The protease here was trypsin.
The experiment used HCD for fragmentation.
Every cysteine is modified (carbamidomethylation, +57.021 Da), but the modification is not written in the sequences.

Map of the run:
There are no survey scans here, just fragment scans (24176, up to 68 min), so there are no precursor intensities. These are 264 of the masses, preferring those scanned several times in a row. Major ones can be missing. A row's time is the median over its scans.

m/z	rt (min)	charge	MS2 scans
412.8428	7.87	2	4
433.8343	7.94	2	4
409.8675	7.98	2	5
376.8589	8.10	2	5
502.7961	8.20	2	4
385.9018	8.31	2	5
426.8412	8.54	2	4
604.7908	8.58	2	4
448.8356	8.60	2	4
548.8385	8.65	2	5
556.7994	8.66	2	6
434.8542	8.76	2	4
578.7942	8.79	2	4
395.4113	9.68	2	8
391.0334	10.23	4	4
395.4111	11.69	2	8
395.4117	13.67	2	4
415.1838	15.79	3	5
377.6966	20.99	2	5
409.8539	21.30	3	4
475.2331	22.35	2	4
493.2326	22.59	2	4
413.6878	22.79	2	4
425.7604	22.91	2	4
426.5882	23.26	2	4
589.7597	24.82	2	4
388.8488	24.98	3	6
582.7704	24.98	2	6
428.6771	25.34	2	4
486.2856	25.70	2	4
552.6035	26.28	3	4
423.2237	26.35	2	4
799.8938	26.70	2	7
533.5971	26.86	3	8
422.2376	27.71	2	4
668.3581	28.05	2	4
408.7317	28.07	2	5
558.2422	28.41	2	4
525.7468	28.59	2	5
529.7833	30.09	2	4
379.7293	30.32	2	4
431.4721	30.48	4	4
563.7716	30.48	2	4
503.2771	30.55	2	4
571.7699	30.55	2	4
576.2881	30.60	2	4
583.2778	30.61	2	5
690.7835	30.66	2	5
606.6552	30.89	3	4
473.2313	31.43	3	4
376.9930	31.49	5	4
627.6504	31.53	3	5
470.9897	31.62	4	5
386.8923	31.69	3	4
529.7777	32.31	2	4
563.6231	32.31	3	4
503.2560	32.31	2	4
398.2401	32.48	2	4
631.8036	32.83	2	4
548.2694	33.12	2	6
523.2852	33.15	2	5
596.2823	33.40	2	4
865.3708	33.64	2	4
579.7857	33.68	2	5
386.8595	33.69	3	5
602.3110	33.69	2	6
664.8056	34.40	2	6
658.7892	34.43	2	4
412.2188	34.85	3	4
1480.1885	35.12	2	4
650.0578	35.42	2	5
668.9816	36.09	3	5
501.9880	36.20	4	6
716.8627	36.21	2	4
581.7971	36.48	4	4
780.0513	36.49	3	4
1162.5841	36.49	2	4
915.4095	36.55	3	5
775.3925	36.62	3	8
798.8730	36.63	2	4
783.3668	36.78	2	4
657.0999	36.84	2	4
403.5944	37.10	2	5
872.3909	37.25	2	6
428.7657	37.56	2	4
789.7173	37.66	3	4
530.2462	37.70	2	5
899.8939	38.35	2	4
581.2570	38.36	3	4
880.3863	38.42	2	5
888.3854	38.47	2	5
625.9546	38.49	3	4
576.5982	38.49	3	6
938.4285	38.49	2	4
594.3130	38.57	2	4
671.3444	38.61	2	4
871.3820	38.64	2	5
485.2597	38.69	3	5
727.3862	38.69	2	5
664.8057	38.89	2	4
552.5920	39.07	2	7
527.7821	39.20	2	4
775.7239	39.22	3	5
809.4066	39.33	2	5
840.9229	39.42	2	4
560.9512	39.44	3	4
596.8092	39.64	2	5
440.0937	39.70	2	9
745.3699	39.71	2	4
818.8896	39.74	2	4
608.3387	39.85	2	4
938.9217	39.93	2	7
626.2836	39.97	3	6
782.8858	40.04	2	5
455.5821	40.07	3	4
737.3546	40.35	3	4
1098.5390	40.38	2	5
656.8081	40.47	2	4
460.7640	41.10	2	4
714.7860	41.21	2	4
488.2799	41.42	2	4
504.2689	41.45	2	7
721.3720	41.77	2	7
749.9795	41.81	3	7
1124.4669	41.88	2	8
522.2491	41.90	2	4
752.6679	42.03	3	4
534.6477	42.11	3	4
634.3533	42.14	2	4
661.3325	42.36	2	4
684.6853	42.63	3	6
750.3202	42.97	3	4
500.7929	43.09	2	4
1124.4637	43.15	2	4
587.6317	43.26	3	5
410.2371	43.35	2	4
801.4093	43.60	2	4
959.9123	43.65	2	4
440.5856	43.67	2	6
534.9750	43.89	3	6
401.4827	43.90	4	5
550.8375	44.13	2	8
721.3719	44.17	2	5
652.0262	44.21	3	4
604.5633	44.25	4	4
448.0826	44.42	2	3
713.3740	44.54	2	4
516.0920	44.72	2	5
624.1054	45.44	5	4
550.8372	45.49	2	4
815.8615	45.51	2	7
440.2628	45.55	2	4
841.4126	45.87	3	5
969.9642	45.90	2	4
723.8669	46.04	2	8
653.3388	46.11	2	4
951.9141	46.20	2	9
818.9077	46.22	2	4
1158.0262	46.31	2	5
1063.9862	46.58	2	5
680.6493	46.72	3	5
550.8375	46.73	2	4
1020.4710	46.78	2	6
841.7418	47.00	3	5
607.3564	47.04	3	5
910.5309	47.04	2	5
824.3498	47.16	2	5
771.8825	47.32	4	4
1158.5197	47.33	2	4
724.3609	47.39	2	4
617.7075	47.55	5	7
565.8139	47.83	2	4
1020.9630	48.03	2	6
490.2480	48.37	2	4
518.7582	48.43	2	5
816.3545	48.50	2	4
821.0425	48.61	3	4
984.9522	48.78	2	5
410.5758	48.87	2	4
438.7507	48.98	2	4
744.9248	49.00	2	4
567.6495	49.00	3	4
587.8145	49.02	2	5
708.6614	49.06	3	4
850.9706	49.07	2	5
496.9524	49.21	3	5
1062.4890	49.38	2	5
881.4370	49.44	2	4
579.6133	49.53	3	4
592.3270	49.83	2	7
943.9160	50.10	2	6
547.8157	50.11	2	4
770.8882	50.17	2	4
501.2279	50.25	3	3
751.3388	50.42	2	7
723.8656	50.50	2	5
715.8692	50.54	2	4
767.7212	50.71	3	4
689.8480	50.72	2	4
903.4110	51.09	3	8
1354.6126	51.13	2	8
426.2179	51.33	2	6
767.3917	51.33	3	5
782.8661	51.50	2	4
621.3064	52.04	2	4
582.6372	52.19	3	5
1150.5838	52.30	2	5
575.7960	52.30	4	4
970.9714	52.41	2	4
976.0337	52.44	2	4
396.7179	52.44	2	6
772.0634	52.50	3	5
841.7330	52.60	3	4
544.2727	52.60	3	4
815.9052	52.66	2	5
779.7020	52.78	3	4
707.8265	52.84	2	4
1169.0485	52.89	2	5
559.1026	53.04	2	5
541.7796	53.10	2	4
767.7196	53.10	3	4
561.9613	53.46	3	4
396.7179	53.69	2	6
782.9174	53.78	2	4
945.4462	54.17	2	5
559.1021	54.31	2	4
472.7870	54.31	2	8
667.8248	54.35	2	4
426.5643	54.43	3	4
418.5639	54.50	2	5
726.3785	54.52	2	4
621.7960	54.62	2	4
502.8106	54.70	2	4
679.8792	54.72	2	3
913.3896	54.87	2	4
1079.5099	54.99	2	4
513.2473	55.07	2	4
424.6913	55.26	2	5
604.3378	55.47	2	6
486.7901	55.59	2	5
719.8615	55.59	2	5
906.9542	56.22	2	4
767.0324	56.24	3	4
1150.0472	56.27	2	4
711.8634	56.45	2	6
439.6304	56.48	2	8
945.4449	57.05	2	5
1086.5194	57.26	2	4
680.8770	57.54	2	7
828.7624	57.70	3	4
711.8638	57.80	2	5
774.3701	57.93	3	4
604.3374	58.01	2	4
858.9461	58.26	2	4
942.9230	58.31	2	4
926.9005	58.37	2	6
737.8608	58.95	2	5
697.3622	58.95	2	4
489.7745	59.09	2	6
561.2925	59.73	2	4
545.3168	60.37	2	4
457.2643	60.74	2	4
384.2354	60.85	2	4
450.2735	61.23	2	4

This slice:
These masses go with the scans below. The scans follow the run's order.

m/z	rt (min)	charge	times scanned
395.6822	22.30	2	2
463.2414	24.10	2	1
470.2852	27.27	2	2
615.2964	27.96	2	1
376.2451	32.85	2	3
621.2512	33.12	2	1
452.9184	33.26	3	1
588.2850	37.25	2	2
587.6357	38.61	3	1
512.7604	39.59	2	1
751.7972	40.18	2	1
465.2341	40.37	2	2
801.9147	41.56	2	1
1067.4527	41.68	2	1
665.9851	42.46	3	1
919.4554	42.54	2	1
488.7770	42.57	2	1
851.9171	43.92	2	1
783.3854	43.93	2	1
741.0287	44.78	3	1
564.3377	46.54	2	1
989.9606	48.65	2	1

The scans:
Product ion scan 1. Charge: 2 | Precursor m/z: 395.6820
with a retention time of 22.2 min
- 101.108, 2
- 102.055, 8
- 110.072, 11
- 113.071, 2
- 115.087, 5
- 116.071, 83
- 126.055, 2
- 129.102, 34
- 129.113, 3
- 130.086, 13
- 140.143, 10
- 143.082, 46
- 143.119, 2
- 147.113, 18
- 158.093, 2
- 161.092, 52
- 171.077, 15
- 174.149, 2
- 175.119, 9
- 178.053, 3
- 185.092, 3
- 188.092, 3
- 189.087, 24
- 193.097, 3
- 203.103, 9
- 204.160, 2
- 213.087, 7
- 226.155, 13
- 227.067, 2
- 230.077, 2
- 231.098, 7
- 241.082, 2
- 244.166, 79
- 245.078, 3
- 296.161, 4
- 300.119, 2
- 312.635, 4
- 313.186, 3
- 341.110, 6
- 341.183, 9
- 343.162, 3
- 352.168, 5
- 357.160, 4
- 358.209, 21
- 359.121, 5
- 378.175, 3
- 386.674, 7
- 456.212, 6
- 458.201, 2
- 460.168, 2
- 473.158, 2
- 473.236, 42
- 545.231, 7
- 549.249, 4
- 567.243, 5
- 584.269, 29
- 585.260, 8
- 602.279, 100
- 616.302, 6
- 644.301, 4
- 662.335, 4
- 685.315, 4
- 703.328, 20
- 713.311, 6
Interpretation: STEDNPK
Certainty: near certain
Peaks accounted for: y_1 +K = 147.113, y_2 +P = 244.166, y_3 +N = 358.209, y_4 +D = 473.236, y_5 +E = 602.279, y_6 +T = 703.328, y_6^2 = 352.168, b_2 +ST = 189.087, y_1-H2O = 129.102, y_1-NH3 = 130.086, y_2-H2O = 226.155, y_3-NH3 = 341.183, y_4-NH3 = 456.212, y_5-H2O = 584.269, y_6-H2O = 685.315, y_6-H2O^2 = 343.162, b_2-H2O = 171.077, b_3-H2O = 300.119, a_2 = 161.092, precursor-H2O^2 = 386.674, int(TE-CO) = 203.103, int(TE-H2O) = 213.087, int(ED-H2O) = 227.067, int(DN) = 230.077, int(TE) = 231.098, int(ED) = 245.078, int(EDN-H2O) = 341.110, int(EDN) = 359.121, int(TEDN) = 460.168, imm(K) = 101.108, imm(E) = 102.055

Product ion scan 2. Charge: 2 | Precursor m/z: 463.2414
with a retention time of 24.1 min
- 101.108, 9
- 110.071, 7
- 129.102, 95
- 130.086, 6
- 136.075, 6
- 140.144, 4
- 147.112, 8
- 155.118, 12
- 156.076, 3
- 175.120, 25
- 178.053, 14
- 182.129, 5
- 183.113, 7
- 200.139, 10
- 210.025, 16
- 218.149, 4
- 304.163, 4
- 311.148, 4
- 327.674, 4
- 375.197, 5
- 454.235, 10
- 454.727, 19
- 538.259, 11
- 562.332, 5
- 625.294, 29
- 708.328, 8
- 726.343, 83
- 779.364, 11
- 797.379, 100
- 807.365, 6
Interpretation: KATSYAER
Certainty: near certain
Peaks accounted for: y_1 +R = 175.120, y_2 +E = 304.163, y_3 +A = 375.197, y_4 +Y = 538.259, y_5 +S = 625.294, y_6 +T = 726.343, y_7 +A = 797.379, b_2 +KA = 200.139, y_6-H2O = 708.328, y_7-H2O = 779.364, b_2-H2O = 182.129, b_2-NH3 = 183.113, a_1 = 101.108, precursor-H2O^2 = 454.235, precursor-NH3^2 = 454.727, imm(Y) = 136.075

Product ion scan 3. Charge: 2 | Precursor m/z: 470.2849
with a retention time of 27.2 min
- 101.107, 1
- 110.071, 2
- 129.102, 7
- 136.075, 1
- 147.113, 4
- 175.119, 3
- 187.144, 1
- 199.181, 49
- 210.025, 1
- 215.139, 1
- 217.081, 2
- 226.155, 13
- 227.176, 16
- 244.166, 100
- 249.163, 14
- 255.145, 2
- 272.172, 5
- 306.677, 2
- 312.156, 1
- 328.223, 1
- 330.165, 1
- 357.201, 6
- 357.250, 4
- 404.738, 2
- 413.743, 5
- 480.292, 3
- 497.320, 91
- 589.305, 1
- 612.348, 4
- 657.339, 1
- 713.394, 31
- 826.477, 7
Interpretation: IITDPKPR
Certainty: near certain
Peaks accounted for: y_1 +R = 175.119, y_2 +P = 272.172, y_4 +PK = 497.320, y_4^2 = 249.163, y_5 +D = 612.348, y_5^2 = 306.677, y_6 +T = 713.394, y_6^2 = 357.201, y_7 +I = 826.477, y_7^2 = 413.743, b_2 +II = 227.176, b_3 +T = 328.223, y_2-NH3 = 255.145, y_4-NH3 = 480.292, y_7-H2O^2 = 404.738, a_2 = 199.181, int(IT-CO) = 187.144, int(IT) = 215.139, int(TD) = 217.081, int(PK) = 226.155, int(ITD-H2O) = 312.156, int(ITD) = 330.165, imm(K) = 101.107

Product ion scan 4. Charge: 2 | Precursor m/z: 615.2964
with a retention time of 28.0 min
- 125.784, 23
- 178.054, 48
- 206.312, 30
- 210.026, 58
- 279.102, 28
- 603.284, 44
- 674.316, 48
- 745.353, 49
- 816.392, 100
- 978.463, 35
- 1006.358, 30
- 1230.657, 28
Interpretation: GAGEVAAAGAGGEGR
Certainty: very likely
Peaks accounted for: y_7 = 603.284, y_8 +A = 674.316, y_9 +A = 745.353, y_10 +A = 816.392

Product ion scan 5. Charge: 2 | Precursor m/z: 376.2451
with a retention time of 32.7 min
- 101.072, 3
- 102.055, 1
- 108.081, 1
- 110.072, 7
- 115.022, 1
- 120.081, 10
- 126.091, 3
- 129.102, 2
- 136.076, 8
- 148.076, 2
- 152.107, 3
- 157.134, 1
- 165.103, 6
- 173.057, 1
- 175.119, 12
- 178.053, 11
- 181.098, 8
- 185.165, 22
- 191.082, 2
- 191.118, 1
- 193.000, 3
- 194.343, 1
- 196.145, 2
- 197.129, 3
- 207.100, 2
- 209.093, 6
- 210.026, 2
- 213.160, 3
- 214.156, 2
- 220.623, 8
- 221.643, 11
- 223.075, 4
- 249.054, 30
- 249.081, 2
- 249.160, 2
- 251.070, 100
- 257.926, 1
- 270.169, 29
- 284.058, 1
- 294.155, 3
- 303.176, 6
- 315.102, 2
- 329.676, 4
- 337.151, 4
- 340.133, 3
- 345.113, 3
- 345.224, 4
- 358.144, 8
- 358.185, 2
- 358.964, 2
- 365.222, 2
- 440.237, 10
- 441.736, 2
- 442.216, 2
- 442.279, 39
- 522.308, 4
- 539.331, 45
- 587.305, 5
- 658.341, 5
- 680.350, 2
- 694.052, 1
Interpretation: VIPPAVR
Certainty: long shot
Peaks accounted for: y_1 +R = 175.119, y_3 +AV = 345.224, y_4 +P = 442.279, y_4^2 = 221.643, y_5 +P = 539.331, y_5^2 = 270.169, b_2 +VI = 213.160, y_5-NH3 = 522.308, a_2 = 185.165

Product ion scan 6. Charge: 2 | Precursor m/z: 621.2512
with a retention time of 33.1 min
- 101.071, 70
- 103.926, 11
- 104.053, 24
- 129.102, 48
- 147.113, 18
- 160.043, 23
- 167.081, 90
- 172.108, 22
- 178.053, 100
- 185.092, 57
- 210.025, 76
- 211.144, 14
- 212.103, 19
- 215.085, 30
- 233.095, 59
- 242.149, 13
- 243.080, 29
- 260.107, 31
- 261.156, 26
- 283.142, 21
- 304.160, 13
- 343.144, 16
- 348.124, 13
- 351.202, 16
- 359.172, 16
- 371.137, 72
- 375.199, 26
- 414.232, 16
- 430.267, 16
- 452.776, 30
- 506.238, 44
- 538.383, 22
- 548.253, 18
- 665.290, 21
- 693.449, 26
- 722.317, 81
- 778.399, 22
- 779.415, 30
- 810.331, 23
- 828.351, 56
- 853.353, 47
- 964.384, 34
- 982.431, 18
Interpretation: EMQMTDMNNK
Certainty: near certain
Peaks accounted for: y_1 +K = 147.113, y_2 +N = 261.156, y_3 +N = 375.199, y_4 +M = 506.238, y_6 +TD = 722.317, y_7 +M = 853.353, y_1-H2O = 129.102, y_8-NH3 = 964.384, b_2-H2O = 243.080, b_3-H2O = 371.137, a_2 = 233.095, int(MTD) = 348.124, imm(Q) = 101.071, imm(M) = 104.053

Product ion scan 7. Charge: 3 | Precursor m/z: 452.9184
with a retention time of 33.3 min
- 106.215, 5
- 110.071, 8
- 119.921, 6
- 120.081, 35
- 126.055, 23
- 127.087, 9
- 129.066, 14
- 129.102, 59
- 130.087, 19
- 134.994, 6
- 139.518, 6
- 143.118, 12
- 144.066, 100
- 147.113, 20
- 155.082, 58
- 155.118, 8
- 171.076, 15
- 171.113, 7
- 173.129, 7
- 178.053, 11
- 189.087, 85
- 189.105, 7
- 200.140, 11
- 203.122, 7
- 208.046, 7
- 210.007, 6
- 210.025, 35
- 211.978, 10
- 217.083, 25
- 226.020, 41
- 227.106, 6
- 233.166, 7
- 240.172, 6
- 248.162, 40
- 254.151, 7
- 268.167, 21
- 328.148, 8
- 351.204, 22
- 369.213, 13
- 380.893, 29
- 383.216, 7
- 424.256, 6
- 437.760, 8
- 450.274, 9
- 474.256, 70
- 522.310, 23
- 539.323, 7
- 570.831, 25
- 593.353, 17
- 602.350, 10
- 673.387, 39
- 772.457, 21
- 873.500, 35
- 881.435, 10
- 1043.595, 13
Interpretation: DTPGLTVAKPETK
Certainty: near certain
Peaks accounted for: y_1 +K = 147.113, y_2 +T = 248.162, y_3^2 +E = 189.105, y_4 +P = 474.256, y_5 +K = 602.350, y_6 +A = 673.387, y_7 +V = 772.457, y_8 +T = 873.500, y_10 +GL = 1043.595, y_10^2 = 522.310, y_11^2 +P = 570.831, y_11^3 = 380.893, b_2 +DT = 217.083, y_1-H2O = 129.102, y_1-NH3 = 130.087, a_2 = 189.087, int(PGL) = 268.167, int(PET) = 328.148, int(TPGL) = 369.213

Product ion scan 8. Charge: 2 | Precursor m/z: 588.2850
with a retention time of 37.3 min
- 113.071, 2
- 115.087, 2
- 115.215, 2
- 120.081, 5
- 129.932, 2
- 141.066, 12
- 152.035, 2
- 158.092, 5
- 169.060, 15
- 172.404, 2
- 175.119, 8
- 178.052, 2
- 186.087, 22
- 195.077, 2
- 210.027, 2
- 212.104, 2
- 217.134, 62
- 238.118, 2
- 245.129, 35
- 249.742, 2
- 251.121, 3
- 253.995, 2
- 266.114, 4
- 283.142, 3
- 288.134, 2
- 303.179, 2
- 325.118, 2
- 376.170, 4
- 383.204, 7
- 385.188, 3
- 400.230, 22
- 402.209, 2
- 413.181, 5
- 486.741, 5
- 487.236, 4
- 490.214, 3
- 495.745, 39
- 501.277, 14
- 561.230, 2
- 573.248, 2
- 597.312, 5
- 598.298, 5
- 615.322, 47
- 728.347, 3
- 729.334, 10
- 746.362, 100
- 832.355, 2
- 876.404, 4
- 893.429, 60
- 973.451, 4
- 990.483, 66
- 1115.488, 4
Interpretation: ANPFMNTPQR
Certainty: near certain
Peaks accounted for: y_1 +R = 175.119, y_2 +Q = 303.179, y_3 +P = 400.230, y_4 +T = 501.277, y_5 +N = 615.322, y_6 +M = 746.362, y_7 +F = 893.429, y_8 +P = 990.483, y_8^2 = 495.745, b_2 +AN = 186.087, b_3 +P = 283.142, y_3-NH3 = 383.204, y_5-H2O = 597.312, y_5-NH3 = 598.298, y_6-H2O = 728.347, y_6-NH3 = 729.334, y_7-NH3 = 876.404, y_8-NH3 = 973.451, y_8-H2O^2 = 486.741, y_8-NH3^2 = 487.236, b_2-NH3 = 169.060, b_3-NH3 = 266.114, b_4-NH3 = 413.181, a_2 = 158.092, int(NP) = 212.104, int(PF-CO) = 217.134, int(PF) = 245.129, int(PFM) = 376.170, int(NPFM) = 490.214, imm(F) = 120.081

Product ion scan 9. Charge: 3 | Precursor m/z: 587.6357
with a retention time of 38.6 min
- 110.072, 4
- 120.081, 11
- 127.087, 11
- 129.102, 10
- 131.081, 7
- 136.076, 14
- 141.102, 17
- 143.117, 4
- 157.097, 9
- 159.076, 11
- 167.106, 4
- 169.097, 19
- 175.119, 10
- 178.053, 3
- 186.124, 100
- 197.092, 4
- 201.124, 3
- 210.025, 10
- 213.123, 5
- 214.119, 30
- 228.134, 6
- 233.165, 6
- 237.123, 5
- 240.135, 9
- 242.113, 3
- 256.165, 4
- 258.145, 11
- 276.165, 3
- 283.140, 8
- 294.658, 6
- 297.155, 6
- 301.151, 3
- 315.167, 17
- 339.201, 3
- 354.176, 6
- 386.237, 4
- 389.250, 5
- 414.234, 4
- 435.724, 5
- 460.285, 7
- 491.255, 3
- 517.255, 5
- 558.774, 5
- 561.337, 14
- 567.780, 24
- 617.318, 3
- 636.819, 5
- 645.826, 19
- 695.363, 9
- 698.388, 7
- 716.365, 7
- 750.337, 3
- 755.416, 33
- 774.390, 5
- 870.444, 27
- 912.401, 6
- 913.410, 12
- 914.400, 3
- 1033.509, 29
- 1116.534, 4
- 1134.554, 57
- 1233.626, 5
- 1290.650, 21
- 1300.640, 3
Interpretation: NVSAVGVTYDGHTALTR
Certainty: near certain
Peaks accounted for: y_1 +R = 175.119, y_2 +T = 276.165, y_3 +L = 389.250, y_4 +A = 460.285, y_5 +T = 561.337, y_6 +H = 698.388, y_7 +G = 755.416, y_8 +D = 870.444, y_8^2 = 435.724, y_9 +Y = 1033.509, y_9^2 = 517.255, y_10 +T = 1134.554, y_10^2 = 567.780, y_11 +V = 1233.626, y_11^2 = 617.318, y_12 +G = 1290.650, y_12^2 = 645.826, y_13^2 +V = 695.363, y_15^2 +SA = 774.390, b_2 +NV = 214.119, b_3 +S = 301.151, y_10-H2O = 1116.534, y_10-H2O^2 = 558.774, y_12-H2O^2 = 636.819, b_2-NH3 = 197.092, b_3-H2O = 283.140, b_4-H2O = 354.176, a_2 = 186.124, int(VG-CO) = 129.102, int(SA-CO) = 131.081, int(VG) = 157.097, int(SA) = 159.076, int(VT) = 201.124, int(AVG) = 228.134, int(VSA-H2O) = 240.135, int(VGV) = 256.165, int(VSA) = 258.145, int(SAVG) = 315.167, imm(H) = 110.072, imm(Y) = 136.076

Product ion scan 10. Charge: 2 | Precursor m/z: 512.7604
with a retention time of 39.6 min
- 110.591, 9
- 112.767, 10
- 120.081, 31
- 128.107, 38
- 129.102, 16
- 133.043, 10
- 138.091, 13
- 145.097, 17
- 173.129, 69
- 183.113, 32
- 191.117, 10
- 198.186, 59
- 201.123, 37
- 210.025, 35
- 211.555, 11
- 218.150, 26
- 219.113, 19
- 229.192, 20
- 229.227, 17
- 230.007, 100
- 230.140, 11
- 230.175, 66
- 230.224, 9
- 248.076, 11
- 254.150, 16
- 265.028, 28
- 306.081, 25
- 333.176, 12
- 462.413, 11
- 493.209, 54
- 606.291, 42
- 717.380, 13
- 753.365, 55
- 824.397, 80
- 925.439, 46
Interpretation: VTAFLCDAK
Certainty: near certain
Peaks accounted for: y_2 +AK = 218.150, y_3 +D = 333.176, y_4 +C = 493.209, y_5 +L = 606.291, y_6 +F = 753.365, y_7 +A = 824.397, y_8 +T = 925.439, b_2 +VT = 201.123, y_1-H2O = 129.102, b_2-H2O = 183.113, b_3-H2O = 254.150, a_2 = 173.129, int(AF-CO) = 191.117, int(AF) = 219.113, imm(F) = 120.081, imm(C(cam)) = 133.043

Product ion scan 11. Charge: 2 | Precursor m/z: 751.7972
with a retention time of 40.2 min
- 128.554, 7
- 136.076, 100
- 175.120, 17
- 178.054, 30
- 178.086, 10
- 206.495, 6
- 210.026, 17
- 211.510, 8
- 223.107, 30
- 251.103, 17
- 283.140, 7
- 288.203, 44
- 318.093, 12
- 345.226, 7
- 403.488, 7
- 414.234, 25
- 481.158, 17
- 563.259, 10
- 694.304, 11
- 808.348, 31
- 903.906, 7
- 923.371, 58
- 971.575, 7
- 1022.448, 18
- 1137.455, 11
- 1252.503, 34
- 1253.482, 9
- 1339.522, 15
Interpretation: YSDDVDNMCDIR
Certainty: near certain
Peaks accounted for: y_1 +R = 175.120, y_2 +I = 288.203, y_4 +CD = 563.259, y_5 +M = 694.304, y_6 +N = 808.348, y_7 +D = 923.371, y_8 +V = 1022.448, y_9 +D = 1137.455, y_10 +D = 1252.503, y_11 +S = 1339.522, b_2 +YS = 251.103, b_4 +DD = 481.158, a_2 = 223.107, int(SDD) = 318.093, imm(Y) = 136.076

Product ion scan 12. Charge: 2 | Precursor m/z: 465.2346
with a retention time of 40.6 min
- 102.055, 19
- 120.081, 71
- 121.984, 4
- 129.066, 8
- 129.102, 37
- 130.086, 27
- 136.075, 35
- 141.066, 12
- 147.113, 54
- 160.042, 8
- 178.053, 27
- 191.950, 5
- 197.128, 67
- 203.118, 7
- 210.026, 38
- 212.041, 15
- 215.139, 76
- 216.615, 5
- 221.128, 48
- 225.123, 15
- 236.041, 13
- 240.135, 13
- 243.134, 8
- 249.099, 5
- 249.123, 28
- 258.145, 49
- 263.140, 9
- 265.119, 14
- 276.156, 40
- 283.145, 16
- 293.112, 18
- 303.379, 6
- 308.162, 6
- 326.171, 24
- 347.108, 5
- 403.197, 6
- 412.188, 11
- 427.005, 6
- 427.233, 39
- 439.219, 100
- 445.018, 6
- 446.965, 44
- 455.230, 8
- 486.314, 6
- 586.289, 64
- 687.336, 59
Interpretation: ELTFYEK
Certainty: very likely
Peaks accounted for: y_1 +K = 147.113, y_2 +E = 276.156, y_3 +Y = 439.219, y_4 +F = 586.289, y_5 +T = 687.336, b_2 +EL = 243.134, y_1-H2O = 129.102, y_1-NH3 = 130.086, y_2-H2O = 258.145, b_2-H2O = 225.123, b_3-H2O = 326.171, a_1 = 102.055, a_2 = 215.139, int(TF-CO) = 221.128, int(TF) = 249.123, int(YE-CO) = 265.119, int(YE) = 293.112, int(TFY) = 412.188, imm(F) = 120.081, imm(Y) = 136.075

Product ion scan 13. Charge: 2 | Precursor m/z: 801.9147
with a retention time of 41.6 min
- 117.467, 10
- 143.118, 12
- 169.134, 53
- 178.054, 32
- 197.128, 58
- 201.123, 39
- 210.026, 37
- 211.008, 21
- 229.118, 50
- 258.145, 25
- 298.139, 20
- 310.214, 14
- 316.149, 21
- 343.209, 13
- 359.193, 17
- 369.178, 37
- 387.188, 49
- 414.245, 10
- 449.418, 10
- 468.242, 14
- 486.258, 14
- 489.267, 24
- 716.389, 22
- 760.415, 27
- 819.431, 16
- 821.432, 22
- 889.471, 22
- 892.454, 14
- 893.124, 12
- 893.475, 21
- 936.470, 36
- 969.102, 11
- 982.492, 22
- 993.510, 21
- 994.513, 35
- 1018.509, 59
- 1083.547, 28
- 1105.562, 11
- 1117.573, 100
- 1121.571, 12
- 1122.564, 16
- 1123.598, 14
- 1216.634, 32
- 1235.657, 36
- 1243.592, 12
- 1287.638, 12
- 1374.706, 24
Interpretation: VESAVVEESAINVEK
Certainty: near certain
Peaks accounted for: y_4 = 489.267, y_7 +SAI = 760.415, y_8 +E = 889.471, y_9 +E = 1018.509, y_10 +V = 1117.573, y_11 +V = 1216.634, y_13 +SA = 1374.706, b_2 +VE = 229.118, b_3 +S = 316.149, b_4 +A = 387.188, b_5 +V = 486.258, y_2-H2O = 258.145, b_3-H2O = 298.139, b_4-H2O = 369.178, b_5-H2O = 468.242, a_2 = 201.123, a_4 = 359.193
Probably mixed in: SGESCTYELYAAPR, 2+, precursor 802.36. Ions: y_3 = 343.209, y_4 = 414.245, y_7 = 819.431, y_8 = 982.492, y_9 = 1083.547

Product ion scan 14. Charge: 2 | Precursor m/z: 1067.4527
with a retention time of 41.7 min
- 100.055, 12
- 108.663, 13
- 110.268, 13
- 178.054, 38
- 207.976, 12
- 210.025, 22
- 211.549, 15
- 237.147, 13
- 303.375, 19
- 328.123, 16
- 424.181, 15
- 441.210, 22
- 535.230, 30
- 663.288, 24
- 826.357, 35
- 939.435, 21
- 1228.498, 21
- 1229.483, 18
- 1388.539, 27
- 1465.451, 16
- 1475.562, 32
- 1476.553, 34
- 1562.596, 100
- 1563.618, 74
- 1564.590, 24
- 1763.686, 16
Interpretation: IGSNSISSCCELYQCAER
Certainty: very likely
Peaks accounted for: y_4 = 535.230, y_5 +Q = 663.288, y_6 +Y = 826.357, y_7 +L = 939.435, y_9 +CE = 1228.498, y_10 +C = 1388.539, y_11 +S = 1475.562, y_12 +S = 1562.596, b_5-H2O = 441.210, y_11 M+1 = 1476.553

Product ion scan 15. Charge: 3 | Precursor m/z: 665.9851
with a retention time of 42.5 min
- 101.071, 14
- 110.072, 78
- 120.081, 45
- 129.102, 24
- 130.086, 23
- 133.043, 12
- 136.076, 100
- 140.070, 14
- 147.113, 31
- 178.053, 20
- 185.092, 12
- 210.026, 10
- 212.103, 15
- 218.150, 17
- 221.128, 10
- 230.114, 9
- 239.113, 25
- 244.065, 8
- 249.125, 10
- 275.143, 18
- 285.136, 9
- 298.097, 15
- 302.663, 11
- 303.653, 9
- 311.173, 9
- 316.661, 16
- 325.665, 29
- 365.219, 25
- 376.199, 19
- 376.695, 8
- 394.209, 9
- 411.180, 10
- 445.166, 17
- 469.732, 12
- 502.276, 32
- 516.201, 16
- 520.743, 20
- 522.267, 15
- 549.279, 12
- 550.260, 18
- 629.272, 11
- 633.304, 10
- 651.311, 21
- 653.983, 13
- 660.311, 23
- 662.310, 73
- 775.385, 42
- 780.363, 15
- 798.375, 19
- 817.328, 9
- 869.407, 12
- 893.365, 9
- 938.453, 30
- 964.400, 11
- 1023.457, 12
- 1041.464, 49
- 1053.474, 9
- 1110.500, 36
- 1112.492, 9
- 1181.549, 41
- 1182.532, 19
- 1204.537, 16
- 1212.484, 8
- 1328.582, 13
Interpretation: QTVTHTFAGDYLCHFAK
Certainty: near certain
Peaks accounted for: y_1 +K = 147.113, y_2 +A = 218.150, y_3 +F = 365.219, y_4 +H = 502.276, y_5 +C = 662.310, y_6 +L = 775.385, y_7 +Y = 938.453, y_7^2 = 469.732, y_8 +D = 1053.474, y_9 +G = 1110.500, y_10 +A = 1181.549, b_2 +QT = 230.114, y_1-H2O = 129.102, y_1-NH3 = 130.086, b_2-H2O = 212.103, b_3-H2O = 311.173, b_5-H2O = 549.279, b_5-NH3 = 550.260, b_5-H2O^2 = 275.143, b_6-NH3 = 651.311, b_6-H2O^2 = 325.665, b_7-NH3 = 798.375, b_8-NH3 = 869.407, b_10-NH3 = 1041.464, b_10-H2O^2 = 520.743, b_11-NH3 = 1204.537, a_1 = 101.071, precursor-NH3^3 = 660.311, int(TF-CO) = 221.128, int(TH) = 239.113, int(TF) = 249.125, int(HF) = 285.136, int(CH) = 298.097, int(LCH) = 411.180, int(CHF) = 445.166, int(CHFA) = 516.201, imm(H) = 110.072, imm(F) = 120.081, imm(C(cam)) = 133.043, imm(Y) = 136.076

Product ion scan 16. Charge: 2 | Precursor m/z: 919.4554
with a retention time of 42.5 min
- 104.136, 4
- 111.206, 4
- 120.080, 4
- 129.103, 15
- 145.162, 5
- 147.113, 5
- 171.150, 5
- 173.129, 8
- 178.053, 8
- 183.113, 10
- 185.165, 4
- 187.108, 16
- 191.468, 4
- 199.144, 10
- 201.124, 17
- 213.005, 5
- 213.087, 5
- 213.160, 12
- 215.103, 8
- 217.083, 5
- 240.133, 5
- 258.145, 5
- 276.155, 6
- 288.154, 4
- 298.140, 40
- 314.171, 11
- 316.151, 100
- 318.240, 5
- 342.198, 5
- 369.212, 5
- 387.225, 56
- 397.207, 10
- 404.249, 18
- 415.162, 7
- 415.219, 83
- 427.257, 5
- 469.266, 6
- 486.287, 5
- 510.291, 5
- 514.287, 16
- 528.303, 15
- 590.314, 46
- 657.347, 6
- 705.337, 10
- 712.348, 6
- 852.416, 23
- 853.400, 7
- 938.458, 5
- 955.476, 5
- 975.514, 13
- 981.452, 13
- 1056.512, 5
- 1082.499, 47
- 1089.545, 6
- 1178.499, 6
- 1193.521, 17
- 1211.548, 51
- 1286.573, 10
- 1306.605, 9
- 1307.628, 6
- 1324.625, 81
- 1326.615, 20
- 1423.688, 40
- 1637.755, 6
Interpretation: VTDVVLETEFDGEKEK
Certainty: near certain
Peaks accounted for: y_1 +K = 147.113, y_2 +E = 276.155, y_3 +K = 404.249, y_5 +GE = 590.314, y_6 +D = 705.337, y_7 +F = 852.416, y_8 +E = 981.452, y_9 +T = 1082.499, y_10 +E = 1211.548, y_11 +L = 1324.625, y_12 +V = 1423.688, y_12^2 = 712.348, b_2 +VT = 201.124, b_3 +D = 316.151, b_4 +V = 415.219, b_5 +V = 514.287, y_1-H2O = 129.103, y_2-H2O = 258.145, y_3-NH3 = 387.225, y_10-H2O = 1193.521, y_11-H2O = 1306.605, b_2-H2O = 183.113, b_3-H2O = 298.140, b_4-H2O = 397.207, a_2 = 173.129, a_3 = 288.154, int(VV-CO) = 171.150, int(VL-CO) = 185.165, int(DV-CO) = 187.108, int(VV) = 199.144, int(VL) = 213.160, int(DV) = 215.103, int(TD) = 217.083, int(DVV) = 314.171, int(DVVL) = 427.257, imm(F) = 120.080

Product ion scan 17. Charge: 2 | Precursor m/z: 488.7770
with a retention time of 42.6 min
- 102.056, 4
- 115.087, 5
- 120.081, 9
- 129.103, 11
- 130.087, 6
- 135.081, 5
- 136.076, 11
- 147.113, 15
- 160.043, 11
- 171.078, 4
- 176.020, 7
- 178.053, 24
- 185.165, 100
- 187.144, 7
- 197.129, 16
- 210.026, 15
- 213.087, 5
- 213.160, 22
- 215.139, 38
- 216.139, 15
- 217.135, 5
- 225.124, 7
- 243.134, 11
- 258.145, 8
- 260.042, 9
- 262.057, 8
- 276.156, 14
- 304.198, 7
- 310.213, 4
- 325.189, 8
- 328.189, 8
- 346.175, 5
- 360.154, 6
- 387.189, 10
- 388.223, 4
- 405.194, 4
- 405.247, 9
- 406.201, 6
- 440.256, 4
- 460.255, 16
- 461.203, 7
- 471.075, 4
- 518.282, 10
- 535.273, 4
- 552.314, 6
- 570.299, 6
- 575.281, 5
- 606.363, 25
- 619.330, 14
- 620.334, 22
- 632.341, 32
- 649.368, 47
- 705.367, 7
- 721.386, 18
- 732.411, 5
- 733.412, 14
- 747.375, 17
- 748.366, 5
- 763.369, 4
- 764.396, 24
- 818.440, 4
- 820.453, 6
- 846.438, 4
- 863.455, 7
Interpretation: IVDPFTR[Deamidated]K
Certainty: very likely
Peaks accounted for: y_1 +K = 147.113, y_2 +R[Deamidated] = 304.198, y_3 +T = 405.247, y_4 +F = 552.314, y_5 +P = 649.368, y_5^2 = 325.189, y_6 +D = 764.396, y_7 +V = 863.455, b_2 +IV = 213.160, b_3 +D = 328.189, y_1-H2O = 129.103, y_1-NH3 = 130.087, y_3-NH3 = 388.223, y_5-NH3 = 632.341, y_6-NH3 = 747.375, y_7-NH3 = 846.438, a_2 = 185.165, int(DP) = 213.087, int(PFT) = 346.175, int(DPF) = 360.154, int(DPFT) = 461.203, imm(F) = 120.081

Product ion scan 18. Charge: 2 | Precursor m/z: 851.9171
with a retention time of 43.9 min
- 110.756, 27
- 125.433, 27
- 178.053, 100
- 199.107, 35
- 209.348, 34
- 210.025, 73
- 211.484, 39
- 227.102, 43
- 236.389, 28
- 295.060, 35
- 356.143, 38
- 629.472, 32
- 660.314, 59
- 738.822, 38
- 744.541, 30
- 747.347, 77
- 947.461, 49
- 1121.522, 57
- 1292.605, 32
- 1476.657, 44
Interpretation: LLPEESSSLSPVECR
Certainty: very likely
Peaks accounted for: y_5 = 660.314, y_6 +S = 747.347, y_8 +SL = 947.461, y_10 +SS = 1121.522, y_13 +PEE = 1476.657, y_13^2 = 738.822, int(PEE) = 356.143

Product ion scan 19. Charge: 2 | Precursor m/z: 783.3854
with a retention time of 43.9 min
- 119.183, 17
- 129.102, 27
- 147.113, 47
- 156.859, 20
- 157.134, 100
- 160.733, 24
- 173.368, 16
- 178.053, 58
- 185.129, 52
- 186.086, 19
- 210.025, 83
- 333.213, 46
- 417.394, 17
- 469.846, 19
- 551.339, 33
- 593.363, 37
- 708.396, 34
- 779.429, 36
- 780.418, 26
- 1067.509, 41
Interpretation: AIANECQAN[Deamidated]FISVK
Certainty: near certain
Peaks accounted for: y_1 +K = 147.113, y_3 +SV = 333.213, y_5 +FI = 593.363, y_6 +N[Deamidated] = 708.396, y_7 +A = 779.429, y_9 +CQ = 1067.509, b_2 +AI = 185.129, y_1-H2O = 129.102, a_2 = 157.134, int(AN) = 186.086

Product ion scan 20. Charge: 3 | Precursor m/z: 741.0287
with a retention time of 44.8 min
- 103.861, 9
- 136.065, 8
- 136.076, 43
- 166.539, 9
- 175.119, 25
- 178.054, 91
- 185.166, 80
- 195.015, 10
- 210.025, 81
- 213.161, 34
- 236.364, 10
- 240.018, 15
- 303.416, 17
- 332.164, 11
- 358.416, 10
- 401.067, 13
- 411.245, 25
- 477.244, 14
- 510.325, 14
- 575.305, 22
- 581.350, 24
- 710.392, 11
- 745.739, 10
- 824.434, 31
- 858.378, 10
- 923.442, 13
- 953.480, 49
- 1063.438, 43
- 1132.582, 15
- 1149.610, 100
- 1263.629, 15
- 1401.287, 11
Interpretation: LVYSTCSFNPVENEAVVHR
Certainty: near certain
Peaks accounted for: y_1 +R = 175.119, y_3 +VH = 411.245, y_5 +AV = 581.350, y_6 +E = 710.392, y_7 +N = 824.434, y_8 +E = 953.480, y_8^2 = 477.244, y_10 +PV = 1149.610, y_10^2 = 575.305, y_11 +N = 1263.629, y_16^2 = 923.442, b_2 +LV = 213.161, y_10-NH3 = 1132.582, a_2 = 185.166, imm(Y) = 136.076

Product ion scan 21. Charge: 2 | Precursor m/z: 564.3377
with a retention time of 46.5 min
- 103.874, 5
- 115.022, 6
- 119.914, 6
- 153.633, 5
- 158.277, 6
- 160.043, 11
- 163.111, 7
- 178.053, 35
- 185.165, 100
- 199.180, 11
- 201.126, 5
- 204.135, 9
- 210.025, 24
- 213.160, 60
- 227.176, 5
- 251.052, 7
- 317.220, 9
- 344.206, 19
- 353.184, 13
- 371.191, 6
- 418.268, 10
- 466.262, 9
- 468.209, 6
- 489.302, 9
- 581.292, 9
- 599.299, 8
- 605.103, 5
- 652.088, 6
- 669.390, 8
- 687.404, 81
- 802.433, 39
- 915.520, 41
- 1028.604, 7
Interpretation: VLIDPTATIGK
Certainty: near certain
Peaks accounted for: y_2 +GK = 204.135, y_3 +I = 317.220, y_4 +T = 418.268, y_5 +A = 489.302, y_7 +PT = 687.404, y_7^2 = 344.206, y_8 +D = 802.433, y_9 +I = 915.520, y_10 +L = 1028.604, b_2 +VL = 213.160, y_7-H2O = 669.390, a_2 = 185.165, int(LI-CO) = 199.180, int(LI) = 227.176, int(PTAT) = 371.191

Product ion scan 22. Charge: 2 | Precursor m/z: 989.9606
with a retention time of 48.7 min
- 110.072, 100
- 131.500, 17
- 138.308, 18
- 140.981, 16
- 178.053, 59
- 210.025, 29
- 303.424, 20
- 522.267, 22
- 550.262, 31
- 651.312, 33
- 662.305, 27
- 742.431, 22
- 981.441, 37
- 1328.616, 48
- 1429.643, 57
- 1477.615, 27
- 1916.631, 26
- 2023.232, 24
Interpretation: [Gln->pyro-Glu]-QTVTHTFAGDYLCHFAK
Certainty: very likely
Peaks accounted for: y_5 = 662.305, y_11 = 1328.616, y_12 +T = 1429.643, b_5 = 550.262, b_6 +T = 651.312, b_13 = 1477.615, a_5 = 522.267, precursor-NH3^2 = 981.441, imm(H) = 110.072

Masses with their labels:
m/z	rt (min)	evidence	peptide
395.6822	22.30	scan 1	STEDNPK
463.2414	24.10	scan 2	KATSYAER
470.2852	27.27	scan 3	IITDPKPR
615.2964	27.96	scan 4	GAGEVAAAGAGGEGR
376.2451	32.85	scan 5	VIPPAVR (only a guess)
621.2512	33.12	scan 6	EMQMTDMNNK
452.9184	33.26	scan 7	DTPGLTVAKPETK
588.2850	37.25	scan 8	ANPFMNTPQR
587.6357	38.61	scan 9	NVSAVGVTYDGHTALTR
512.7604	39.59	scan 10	VTAFLCDAK
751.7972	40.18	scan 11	YSDDVDNMCDIR
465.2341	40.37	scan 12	ELTFYEK
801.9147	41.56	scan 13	VESAVVEESAINVEK
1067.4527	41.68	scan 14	IGSNSISSCCELYQCAER
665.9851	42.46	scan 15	QTVTHTFAGDYLCHFAK
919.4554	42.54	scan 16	VTDVVLETEFDGEKEK
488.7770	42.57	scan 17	IVDPFTR[Deamidated]K
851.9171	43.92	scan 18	LLPEESSSLSPVECR
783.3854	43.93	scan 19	AIANECQAN[Deamidated]FISVK
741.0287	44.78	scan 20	LVYSTCSFNPVENEAVVHR
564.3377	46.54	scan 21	VLIDPTATIGK
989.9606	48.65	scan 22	[Gln->pyro-Glu]-QTVTHTFAGDYLCHFAK